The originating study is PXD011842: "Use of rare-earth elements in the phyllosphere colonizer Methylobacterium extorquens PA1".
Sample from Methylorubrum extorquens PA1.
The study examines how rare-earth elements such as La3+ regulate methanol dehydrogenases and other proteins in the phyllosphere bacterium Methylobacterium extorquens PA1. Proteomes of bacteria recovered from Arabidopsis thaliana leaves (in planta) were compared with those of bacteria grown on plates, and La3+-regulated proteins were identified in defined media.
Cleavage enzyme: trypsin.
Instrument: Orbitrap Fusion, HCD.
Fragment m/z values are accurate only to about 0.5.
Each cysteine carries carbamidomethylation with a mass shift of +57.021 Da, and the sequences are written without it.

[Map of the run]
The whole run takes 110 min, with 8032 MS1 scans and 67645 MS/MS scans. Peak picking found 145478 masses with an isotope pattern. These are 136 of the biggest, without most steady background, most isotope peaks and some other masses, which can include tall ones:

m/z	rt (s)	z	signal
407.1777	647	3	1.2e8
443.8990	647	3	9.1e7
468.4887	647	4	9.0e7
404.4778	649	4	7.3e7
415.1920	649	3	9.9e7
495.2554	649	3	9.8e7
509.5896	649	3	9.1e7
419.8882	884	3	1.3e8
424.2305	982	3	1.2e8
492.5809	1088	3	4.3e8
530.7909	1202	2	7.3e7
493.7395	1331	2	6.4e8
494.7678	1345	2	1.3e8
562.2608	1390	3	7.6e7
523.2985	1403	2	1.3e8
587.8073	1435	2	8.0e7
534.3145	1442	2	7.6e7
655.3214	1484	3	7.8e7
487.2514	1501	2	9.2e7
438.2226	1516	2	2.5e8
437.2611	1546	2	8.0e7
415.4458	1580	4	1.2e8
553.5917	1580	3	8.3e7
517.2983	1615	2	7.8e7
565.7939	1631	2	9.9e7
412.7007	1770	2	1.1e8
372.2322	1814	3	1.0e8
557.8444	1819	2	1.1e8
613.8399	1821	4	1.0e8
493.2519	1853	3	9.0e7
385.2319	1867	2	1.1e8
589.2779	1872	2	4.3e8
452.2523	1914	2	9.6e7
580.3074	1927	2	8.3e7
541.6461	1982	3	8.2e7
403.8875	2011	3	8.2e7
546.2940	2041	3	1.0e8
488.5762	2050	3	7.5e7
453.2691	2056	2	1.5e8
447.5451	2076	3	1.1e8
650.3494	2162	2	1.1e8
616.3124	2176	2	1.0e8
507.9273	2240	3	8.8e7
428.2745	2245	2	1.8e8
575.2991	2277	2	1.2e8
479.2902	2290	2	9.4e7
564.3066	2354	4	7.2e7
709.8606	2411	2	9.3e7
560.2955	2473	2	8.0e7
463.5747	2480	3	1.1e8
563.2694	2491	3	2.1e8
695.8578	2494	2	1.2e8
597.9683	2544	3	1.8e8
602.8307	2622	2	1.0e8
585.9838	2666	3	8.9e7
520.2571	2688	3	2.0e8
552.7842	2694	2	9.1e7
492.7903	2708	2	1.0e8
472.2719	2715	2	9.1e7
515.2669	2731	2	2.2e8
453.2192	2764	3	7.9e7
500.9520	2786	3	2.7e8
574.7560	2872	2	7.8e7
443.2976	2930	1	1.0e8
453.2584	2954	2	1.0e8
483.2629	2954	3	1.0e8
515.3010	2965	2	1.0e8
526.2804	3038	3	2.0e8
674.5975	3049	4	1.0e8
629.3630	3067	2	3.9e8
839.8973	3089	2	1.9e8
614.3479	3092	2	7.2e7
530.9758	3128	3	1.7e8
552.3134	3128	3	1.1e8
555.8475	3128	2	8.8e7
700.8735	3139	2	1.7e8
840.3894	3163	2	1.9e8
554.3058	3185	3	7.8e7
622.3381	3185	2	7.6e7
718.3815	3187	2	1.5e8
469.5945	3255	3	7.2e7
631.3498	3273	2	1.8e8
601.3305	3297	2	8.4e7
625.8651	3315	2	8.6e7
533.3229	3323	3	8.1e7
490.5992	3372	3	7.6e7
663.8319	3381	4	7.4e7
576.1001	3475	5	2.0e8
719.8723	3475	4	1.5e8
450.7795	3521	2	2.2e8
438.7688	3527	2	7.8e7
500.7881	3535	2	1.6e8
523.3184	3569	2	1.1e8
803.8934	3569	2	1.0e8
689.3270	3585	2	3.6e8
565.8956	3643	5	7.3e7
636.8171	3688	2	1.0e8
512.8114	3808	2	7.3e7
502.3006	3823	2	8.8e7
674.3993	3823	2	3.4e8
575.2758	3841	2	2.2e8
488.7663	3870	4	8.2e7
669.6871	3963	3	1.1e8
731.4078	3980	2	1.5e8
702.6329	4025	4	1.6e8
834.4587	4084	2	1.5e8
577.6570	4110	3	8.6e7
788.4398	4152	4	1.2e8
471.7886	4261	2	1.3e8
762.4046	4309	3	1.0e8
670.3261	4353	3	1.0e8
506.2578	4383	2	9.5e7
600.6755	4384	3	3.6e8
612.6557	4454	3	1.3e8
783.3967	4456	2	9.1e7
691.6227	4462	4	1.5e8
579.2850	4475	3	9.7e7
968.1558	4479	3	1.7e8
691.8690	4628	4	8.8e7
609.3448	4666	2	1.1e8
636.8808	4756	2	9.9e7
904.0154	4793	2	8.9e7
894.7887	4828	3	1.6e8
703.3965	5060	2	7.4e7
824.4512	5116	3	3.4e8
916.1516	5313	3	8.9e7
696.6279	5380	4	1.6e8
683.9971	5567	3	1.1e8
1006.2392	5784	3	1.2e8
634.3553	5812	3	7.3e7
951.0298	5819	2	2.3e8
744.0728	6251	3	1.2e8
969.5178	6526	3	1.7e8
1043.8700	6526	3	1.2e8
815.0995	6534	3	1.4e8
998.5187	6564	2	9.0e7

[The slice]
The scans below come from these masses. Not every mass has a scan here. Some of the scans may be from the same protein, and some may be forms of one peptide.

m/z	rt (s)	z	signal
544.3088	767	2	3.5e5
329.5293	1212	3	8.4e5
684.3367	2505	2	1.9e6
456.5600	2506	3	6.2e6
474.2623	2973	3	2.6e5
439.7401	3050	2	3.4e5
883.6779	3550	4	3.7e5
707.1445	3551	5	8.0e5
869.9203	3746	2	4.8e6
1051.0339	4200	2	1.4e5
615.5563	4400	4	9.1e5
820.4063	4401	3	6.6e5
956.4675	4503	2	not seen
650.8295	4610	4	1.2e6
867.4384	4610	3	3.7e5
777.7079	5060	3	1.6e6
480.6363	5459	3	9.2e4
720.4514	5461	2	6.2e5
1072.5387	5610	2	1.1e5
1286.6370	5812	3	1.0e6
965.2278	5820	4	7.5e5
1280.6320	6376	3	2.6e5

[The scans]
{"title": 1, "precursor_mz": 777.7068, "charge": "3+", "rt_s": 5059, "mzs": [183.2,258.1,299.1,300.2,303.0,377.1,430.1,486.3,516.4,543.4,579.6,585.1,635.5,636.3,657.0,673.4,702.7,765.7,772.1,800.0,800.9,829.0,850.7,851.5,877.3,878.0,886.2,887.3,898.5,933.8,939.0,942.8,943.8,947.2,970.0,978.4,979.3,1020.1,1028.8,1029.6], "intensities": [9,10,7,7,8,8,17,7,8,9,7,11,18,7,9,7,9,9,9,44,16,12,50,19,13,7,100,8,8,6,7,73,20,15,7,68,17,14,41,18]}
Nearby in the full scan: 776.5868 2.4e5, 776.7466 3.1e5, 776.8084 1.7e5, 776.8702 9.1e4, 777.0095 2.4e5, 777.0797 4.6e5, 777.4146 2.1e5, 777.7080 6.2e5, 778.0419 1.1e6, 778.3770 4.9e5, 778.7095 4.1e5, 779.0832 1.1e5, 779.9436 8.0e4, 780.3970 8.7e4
Assignment: GSMTALATPFRDGEFDELAFR 0.90
Peak assignments: b3-H2O = 258.1; b4 = 377.1; b5-H2O = 430.1; y5 = 635.5; precursor-H2O^3 = 772.1; y13^2 = 800.0; y14^2 = 850.7; y15^2 = 886.2; y16^2 = 942.8; b18^2 = 970.0; y17^2 = 978.4; y18^2 = 1028.8

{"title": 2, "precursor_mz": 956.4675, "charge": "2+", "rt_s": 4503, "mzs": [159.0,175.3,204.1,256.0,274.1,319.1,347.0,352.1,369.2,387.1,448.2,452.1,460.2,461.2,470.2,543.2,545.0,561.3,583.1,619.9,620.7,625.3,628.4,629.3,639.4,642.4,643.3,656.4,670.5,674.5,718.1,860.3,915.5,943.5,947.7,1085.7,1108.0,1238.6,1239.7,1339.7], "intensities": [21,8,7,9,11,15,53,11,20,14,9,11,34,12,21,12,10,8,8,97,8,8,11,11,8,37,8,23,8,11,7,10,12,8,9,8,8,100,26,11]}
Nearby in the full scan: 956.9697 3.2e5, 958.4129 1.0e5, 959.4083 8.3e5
Assignment: WCILTPPEGTDPAAVER 0.99
Peak assignments: y1 = 175.3; a2 = 319.1; b2 = 347.0; b3 = 460.2; b3 iso1 = 461.2; y12^2 = 619.9; y6-NH3 = 625.3; y6 = 642.4; y6 iso1 = 643.3; b5-H2O = 656.4; y13^2 = 670.5; b5 = 674.5; y14-H2O^2 = 718.1; y9 = 915.5; precursor-H2O^2 = 947.7; y12 = 1238.6; y12 iso1 = 1239.7; y13 = 1339.7

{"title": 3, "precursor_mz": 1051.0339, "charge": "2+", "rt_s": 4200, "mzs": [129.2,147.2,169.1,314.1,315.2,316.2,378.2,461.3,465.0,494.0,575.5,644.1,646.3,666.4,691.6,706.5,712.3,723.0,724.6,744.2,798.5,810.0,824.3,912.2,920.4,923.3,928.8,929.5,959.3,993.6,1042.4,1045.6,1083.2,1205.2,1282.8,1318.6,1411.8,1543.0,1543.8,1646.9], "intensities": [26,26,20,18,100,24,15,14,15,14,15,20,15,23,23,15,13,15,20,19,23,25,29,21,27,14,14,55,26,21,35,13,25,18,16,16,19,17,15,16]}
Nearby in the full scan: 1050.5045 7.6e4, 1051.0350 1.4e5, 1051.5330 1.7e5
Assignment: LMPLHVQMFYESNPVPAK 0.90
Peak assignments: y1-H2O = 129.2; y1 = 147.2; a3 = 314.1; y3 = 315.2; y9-H2O^2 = 494.0; b6 = 691.6; y7 = 712.3; y14^2 or y8-NH3 = 824.3; precursor-H2O^2 = 1042.4; y11 = 1282.8; y14 = 1646.9

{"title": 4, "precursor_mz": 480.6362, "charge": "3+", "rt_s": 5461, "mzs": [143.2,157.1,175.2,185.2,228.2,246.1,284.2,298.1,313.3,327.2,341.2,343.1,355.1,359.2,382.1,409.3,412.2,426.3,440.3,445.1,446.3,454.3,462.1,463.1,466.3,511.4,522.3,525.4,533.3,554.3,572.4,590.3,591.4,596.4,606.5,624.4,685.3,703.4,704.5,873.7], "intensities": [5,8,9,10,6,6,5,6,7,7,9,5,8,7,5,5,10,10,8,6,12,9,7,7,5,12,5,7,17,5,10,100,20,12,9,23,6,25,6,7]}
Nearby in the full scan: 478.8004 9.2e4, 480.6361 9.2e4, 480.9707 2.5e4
Assignment: LAIVGLGLIGSSIAR 0.99
Peak assignments: y1-H2O or a2 = 157.1; y1 = 175.2; b2 = 185.2; y2-H2O = 228.2; y2 = 246.1; b3 = 298.1; y3-H2O = 341.2; y3 = 359.2; y4 = 446.3; b5 or b10^2 = 454.3; y11^2 = 522.3; y5 = 533.3; y6 = 590.3; y6 iso1 = 591.4; b7 = 624.4; y7 = 703.4; y7 iso1 = 704.5; y9 = 873.7

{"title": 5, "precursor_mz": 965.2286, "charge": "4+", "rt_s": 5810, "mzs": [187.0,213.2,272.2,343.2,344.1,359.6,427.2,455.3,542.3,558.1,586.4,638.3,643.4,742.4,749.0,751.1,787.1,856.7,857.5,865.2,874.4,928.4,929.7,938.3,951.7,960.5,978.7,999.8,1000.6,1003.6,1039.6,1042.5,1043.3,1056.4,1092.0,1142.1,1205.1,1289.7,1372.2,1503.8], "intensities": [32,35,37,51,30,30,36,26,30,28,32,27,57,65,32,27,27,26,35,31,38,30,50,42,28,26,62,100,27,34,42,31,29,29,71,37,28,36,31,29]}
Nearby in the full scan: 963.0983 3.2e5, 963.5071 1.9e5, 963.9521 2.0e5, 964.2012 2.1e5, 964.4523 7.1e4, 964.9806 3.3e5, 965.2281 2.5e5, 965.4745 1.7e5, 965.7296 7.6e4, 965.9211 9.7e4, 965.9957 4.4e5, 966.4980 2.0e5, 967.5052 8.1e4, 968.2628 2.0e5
Assignment: QALGEDFIQLSGEDATALGFNAHGGVGCISVVSNVAPR with an M+1 precursor 0.50; QALGEDFIQLSGEDATALGFN(deam)AHGGVGCISVVSNVAPR 0.20
Peak assignments for the leading candidate: y2 = 272.2; y3 = 343.2; y6 = 643.4; y7 = 742.4; b8 = 874.4; y9 = 928.4; precursor-H2O^4 = 960.5; y20^2 = 999.8; y21^2 = 1056.4; y22^2 = 1092.0; y23^2 = 1142.1; b14 = 1503.8

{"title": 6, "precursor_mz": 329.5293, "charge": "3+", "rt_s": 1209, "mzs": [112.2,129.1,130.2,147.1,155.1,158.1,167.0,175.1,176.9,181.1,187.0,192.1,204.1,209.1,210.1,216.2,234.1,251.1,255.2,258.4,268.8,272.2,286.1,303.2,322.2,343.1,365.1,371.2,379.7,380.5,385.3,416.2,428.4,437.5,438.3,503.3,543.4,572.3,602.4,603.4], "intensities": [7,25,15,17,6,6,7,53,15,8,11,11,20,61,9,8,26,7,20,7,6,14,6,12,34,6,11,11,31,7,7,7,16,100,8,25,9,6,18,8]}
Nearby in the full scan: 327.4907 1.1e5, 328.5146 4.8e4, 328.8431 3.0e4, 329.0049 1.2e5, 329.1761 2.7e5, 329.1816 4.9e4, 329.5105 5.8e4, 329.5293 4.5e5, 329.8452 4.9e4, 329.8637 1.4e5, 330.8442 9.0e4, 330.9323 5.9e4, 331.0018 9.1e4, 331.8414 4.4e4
Assignment: IDRVSLQR 0.98
Peak assignments: y1-NH3 = 158.1; y1 = 175.1; y3^2 = 209.1; y2 = 303.2; y6^2 = 379.7; b3 = 385.3; y3 = 416.2; y7-H2O^2 = 428.4; y7^2 = 437.5; y4 = 503.3; y5 = 602.4; y5 iso1 = 603.4

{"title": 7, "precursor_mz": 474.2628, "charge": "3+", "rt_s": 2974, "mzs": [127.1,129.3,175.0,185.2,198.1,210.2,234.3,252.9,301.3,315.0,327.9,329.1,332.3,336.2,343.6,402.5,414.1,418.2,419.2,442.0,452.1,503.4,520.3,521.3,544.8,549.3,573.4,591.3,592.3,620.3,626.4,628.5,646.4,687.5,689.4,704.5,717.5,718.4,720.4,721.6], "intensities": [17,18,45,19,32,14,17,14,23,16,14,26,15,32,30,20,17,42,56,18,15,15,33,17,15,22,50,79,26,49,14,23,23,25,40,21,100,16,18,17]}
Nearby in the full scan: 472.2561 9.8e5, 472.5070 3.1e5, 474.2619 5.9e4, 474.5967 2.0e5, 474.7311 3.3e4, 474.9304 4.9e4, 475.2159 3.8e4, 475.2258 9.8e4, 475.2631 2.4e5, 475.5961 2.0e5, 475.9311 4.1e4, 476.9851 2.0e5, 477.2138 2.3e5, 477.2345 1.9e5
Assignment: LRGSMTALATPFR 0.99
Peak assignments: y1 = 175.0; y3^2 = 210.2; y3 = 419.2; y4 = 520.3; y5-H2O = 573.4; y5 = 591.3; y5 iso1 = 592.3; b6 = 646.4; y6 = 704.5; b7 = 717.5; b7 iso1 = 718.4

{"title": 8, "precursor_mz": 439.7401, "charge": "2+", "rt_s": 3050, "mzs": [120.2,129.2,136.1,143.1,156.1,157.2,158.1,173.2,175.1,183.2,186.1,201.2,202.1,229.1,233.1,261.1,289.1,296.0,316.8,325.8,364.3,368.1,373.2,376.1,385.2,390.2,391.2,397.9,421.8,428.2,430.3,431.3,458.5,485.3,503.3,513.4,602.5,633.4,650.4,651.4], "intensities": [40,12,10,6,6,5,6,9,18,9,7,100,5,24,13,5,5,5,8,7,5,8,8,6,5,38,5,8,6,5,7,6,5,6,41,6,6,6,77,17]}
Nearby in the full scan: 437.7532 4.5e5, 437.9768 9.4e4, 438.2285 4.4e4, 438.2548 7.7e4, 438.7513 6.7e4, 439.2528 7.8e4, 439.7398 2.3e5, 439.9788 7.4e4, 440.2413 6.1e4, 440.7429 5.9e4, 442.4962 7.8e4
Assignment: DIFLTNR 0.99
Peak assignments: imm. F = 120.2; y1-NH3 = 158.1; y1 = 175.1; a2 = 201.2; b2 = 229.1; y2 = 289.1; y5-H2O^2 = 316.8; b3 = 376.1; y3 = 390.2; y3 iso1 = 391.2; y4-H2O = 485.3; y4 = 503.3; y5-NH3 = 633.4; y5 = 650.4; y5 iso1 = 651.4

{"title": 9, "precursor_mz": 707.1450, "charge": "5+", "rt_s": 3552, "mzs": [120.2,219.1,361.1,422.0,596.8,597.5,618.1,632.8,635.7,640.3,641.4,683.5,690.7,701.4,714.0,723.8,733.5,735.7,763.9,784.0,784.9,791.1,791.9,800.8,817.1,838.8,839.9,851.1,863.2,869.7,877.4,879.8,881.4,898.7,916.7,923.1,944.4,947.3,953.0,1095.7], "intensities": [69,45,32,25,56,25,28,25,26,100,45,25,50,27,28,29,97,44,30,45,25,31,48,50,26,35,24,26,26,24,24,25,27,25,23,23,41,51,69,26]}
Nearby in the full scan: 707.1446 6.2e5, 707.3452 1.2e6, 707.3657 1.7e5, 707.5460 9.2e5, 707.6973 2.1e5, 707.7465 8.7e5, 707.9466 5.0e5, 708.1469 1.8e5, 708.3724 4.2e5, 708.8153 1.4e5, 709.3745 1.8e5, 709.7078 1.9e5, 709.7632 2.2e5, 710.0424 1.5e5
Assignment: FVNWQIDQGTHALVPTGTTGESPTLSHTEHDR 0.90
Peak assignments: imm. F = 120.2; a2 = 219.1; b3 = 361.1; y10^2 = 596.8; y11^2 or y5-NH3 = 640.3; y13^2 = 733.5; y14^2 = 784.0; y16^2 = 863.2; y25^3 = 877.4; y7 = 881.4; y9 = 1095.7

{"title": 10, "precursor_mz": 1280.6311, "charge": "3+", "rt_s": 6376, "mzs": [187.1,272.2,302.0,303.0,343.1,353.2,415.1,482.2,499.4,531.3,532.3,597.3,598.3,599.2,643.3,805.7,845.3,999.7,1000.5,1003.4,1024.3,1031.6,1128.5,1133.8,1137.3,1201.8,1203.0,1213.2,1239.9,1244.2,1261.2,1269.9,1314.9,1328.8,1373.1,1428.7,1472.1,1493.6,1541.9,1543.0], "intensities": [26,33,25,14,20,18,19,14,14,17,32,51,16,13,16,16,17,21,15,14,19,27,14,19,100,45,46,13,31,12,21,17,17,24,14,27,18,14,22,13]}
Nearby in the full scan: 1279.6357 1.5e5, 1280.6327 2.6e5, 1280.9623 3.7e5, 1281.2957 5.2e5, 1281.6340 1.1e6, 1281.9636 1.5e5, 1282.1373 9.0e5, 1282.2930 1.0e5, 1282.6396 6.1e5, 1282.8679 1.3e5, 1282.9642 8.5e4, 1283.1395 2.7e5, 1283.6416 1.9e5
Assignment: (pyro)-QALGEDFIQLSGEDATALGFNAHGGVGCISVVSNVAPR 0.90
Peak assignments: y2 = 272.2; y3 = 343.1; b4 = 353.2; b5 = 482.2; b6 = 597.3; b6 iso1 = 598.3; y6 = 643.3; y20^2 = 999.7; b20^2 = 1024.3; y11 = 1201.8

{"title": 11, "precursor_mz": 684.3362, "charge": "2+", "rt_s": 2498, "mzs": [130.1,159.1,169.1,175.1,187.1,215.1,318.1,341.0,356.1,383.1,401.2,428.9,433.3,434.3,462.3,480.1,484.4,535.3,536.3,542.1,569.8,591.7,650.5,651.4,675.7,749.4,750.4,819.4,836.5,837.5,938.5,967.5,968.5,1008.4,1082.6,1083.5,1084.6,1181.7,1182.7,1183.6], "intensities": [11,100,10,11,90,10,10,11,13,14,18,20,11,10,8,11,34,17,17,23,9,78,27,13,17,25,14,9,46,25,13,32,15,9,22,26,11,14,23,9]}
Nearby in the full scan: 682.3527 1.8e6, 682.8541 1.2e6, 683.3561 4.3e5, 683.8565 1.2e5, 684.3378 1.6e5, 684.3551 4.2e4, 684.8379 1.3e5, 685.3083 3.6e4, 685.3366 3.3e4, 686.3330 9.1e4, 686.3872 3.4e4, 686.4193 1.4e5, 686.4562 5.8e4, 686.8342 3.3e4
Assignment: SVVDMSVDTMKR 0.99
Peak assignments: a2 = 159.1; b2-H2O = 169.1; y1 = 175.1; b2 = 187.1; b4 = 401.2; y3 = 434.3; y8^2 = 484.4; y4 = 535.3; y10^2 = 591.7; y5 = 650.5; y5 iso1 = 651.4; precursor-H2O^2 = 675.7; y6 = 749.4; y6 iso1 = 750.4; y7-NH3 = 819.4; y7 = 836.5; y7 iso1 = 837.5; y8 = 967.5; y8 iso1 = 968.5; y9 = 1082.6; y10 = 1181.7

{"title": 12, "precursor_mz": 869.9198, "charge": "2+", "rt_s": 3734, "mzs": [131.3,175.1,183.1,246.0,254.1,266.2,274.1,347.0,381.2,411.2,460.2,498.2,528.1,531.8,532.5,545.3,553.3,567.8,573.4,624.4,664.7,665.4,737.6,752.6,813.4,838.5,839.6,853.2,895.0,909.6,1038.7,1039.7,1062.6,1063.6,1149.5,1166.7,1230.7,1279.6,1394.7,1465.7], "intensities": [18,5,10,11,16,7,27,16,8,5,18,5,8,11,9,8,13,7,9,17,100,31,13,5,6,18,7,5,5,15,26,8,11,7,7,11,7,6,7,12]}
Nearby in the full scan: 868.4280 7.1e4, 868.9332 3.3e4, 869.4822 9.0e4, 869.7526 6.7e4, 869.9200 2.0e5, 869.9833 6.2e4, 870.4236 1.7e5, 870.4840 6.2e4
Assignment: LCADLQEATLAGDYAK 0.99
Peak assignments: b2 = 274.1; y3 = 381.2; b4 = 460.2; a5 = 545.3; y5 = 553.3; b5 = 573.4; y6 = 624.4; y7 = 737.6; b7-NH3 = 813.4; y8 = 838.5; y8 iso1 = 839.6; y9 = 909.6; y10 = 1038.7; y10 iso1 = 1039.7; y11-NH3 = 1149.5; y11 = 1166.7; y12 = 1279.6; y13 = 1394.7; y14 = 1465.7

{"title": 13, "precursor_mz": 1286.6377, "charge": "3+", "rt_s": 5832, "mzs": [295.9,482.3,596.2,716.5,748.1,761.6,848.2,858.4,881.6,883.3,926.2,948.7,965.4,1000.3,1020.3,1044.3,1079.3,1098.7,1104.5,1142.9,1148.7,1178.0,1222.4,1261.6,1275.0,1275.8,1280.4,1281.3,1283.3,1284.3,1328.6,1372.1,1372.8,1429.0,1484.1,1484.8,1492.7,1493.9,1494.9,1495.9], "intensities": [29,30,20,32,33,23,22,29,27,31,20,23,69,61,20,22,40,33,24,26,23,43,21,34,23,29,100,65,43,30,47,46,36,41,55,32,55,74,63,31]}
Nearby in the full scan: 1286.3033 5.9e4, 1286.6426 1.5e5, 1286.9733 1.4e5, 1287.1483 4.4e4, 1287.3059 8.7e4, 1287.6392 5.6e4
Assignment: none found

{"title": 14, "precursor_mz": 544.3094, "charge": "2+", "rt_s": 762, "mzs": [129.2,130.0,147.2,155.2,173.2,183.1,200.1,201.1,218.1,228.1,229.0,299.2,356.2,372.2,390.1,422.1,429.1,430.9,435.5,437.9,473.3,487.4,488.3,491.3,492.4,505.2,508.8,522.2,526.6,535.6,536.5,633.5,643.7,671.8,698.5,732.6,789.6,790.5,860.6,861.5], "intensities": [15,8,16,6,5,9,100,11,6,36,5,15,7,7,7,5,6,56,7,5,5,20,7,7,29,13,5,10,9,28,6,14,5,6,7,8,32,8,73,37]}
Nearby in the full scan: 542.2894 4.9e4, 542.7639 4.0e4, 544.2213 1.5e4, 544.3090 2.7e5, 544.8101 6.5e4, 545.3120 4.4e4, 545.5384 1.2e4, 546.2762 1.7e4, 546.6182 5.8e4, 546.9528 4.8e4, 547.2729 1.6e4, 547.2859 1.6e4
Assignment: NIAGVKDATAK 0.99
Peak assignments: y1-H2O = 129.2; y1 = 147.2; a2 = 200.1; b2 = 228.1; b3 = 299.2; b4 = 356.2; y9^2 = 430.9; y5-H2O or y10^2 = 487.4; y5 = 505.2; precursor-H2O^2 = 535.6; y6 = 633.5; b7 = 698.5; y7 = 732.6; y8 = 789.6; y8 iso1 = 790.5; y9 = 860.6; y9 iso1 = 861.5

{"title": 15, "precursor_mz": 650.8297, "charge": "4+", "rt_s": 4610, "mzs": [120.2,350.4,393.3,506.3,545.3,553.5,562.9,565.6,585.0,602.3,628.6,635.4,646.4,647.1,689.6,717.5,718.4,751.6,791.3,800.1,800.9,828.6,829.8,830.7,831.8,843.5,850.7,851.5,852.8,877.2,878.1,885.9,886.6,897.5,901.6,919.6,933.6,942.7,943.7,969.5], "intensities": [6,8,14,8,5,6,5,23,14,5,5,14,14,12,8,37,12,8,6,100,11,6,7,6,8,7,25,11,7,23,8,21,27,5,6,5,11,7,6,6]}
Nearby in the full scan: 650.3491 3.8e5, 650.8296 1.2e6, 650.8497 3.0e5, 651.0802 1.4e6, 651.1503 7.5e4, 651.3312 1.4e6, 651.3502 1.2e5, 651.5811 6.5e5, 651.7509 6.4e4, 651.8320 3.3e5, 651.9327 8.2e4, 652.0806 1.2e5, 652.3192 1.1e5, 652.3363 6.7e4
Compared with scan 1, the neutral mass is about 269.19 Da heavier. Shared peaks include that scan's y5, y13^2, y14^2, y15^2 and y16^2. Shifted by that mass: that scan's b4 to 646.4 (b6 here).
Assignment: LRGSMTALATPFRDGEFDELAFR 0.99
Peak assignments: imm. F = 120.2; y3 = 393.3; y4 = 506.3; b5 = 545.3; y5 = 635.4; b6 = 646.4; b7 = 717.5; b7 iso1 = 718.4; y12^2 = 751.6; y13^2 = 800.1; y22^3 = 829.8; b16-H2O^2 = 843.5; y14^2 = 850.7; y15-H2O^2 = 877.2; y15^2 = 885.9; y7 = 897.5; b9 = 901.6; y16-H2O^2 = 933.6; y16^2 = 942.7

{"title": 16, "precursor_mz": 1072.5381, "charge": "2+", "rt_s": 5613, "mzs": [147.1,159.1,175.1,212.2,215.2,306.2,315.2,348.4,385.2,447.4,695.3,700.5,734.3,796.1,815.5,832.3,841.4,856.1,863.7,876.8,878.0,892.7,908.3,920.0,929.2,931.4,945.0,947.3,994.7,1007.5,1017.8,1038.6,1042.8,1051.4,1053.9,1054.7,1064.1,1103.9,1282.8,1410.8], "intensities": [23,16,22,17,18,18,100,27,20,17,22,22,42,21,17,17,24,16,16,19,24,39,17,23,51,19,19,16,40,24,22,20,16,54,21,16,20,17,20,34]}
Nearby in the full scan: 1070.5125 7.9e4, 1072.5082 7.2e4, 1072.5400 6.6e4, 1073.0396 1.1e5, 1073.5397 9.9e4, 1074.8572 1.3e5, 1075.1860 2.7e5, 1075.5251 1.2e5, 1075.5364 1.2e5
Assignment: (carb)-LMPLHVQMFYESNPVPAK 0.40
Peak assignments: y1 = 147.1; y3 = 315.2; b3 = 385.2; y7-NH3 = 695.3; b6 = 734.3; y8 = 841.4; y16-H2O^2 = 920.0; y16^2 = 929.2; y17^2 = 994.7; y11 = 1282.8; y12 = 1410.8

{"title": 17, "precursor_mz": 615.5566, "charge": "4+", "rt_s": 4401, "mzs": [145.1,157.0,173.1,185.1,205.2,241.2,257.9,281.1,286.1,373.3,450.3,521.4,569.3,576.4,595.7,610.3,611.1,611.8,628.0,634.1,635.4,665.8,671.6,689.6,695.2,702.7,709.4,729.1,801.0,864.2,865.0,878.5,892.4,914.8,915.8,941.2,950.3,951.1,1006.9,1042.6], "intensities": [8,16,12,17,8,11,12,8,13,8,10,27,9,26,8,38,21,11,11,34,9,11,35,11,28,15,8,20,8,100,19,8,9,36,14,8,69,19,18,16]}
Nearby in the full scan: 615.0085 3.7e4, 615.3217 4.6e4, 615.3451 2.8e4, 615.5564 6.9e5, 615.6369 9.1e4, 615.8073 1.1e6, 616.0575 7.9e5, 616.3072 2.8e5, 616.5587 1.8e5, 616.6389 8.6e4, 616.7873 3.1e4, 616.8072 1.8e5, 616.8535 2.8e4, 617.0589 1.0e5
Compared with scan 1, this peptide measures about 128.10 Da heavier. Moved by the same mass, divided by the ion's charge: that scan's y13^2 to 864.2 (y14^2 here), y14^2 to 914.8 (y15^2 here), y15^2 to 950.3 (y16^2 here), y16^2 to 1006.9 (y17^2 here).
Assignment: GSMTALATPFRDGEFDELAFRK 0.99
Peak assignments: b2 = 145.1; y2-NH3 = 286.1; y3 = 450.3; y4 = 521.4; y14^3 = 576.4; y15^3 = 610.3; y16^3 or y5 = 634.1; y17^3 = 671.6; y18^3 = 695.2; y19^3 = 729.1; y14^2 = 864.2; y7 = 878.5; y15^2 = 914.8; y16^2 = 950.3; y17^2 = 1006.9

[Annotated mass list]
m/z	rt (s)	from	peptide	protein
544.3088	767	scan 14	NIAGVKDATAK	dapA
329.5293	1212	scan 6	IDRVSLQR	dapA
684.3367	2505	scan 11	SVVDMSVDTMKR	dapA
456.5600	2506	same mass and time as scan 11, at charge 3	SVVDMSVDTMKR	dapA
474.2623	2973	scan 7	LRGSMTALATPFR	dapA
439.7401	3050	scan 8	DIFLTNR	prephenate dehydrogenase (A0AAX3WJX9)
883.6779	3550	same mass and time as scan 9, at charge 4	FVNWQIDQGTHALVPTGTTGESPTLSHTEHDR	dapA
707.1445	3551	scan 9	FVNWQIDQGTHALVPTGTTGESPTLSHTEHDR	dapA
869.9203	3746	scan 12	LCADLQEATLAGDYAK	dapA
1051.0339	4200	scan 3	LMPLHVQMFYESNPVPAK	dapA
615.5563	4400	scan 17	GSMTALATPFRDGEFDELAFRK	dapA
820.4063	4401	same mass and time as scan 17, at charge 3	GSMTALATPFRDGEFDELAFRK	dapA
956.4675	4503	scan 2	WCILTPPEGTDPAAVER	prephenate dehydrogenase (A0AAX3WJX9)
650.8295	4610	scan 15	LRGSMTALATPFRDGEFDELAFR	dapA
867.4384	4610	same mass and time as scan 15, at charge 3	LRGSMTALATPFRDGEFDELAFR	dapA
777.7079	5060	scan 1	GSMTALATPFRDGEFDELAFR	dapA
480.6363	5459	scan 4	LAIVGLGLIGSSIAR	prephenate dehydrogenase (A0AAX3WJX9)
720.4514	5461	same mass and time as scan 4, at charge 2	LAIVGLGLIGSSIAR	prephenate dehydrogenase (A0AAX3WJX9)
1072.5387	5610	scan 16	(carb)-LMPLHVQMFYESNPVPAK (only a guess)	dapA, if the peptide is right
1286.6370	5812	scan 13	unknown	-
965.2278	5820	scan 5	QALGEDFIQLSGEDATALGFNAHGGVGCISVVSNVAPR with an M+1 precursor (only a guess)	dapA, if the peptide is right
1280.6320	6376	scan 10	(pyro)-QALGEDFIQLSGEDATALGFNAHGGVGCISVVSNVAPR	dapA

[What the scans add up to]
- Scans 1, 3, 6, 7, 9, 10, 11, 12, 14, 15 and 17: 11 peptides of 4-hydroxy-tetrahydrodipicolinate synthase (dapA, A0AAX3WB87, Methylorubrum extorquens). These scans cover residues 8-63, 144-155, 161-233 and 241-258 of its 296 residues. Scans 5 and 16 may belong here too.
- Scans 2, 4 and 8: 3 peptides of prephenate dehydrogenase (KEC54_09150, A0AAX3WJX9, Methylorubrum extorquens). These scans cover residues 8-22, 144-160 and 237-243 of its 312 residues.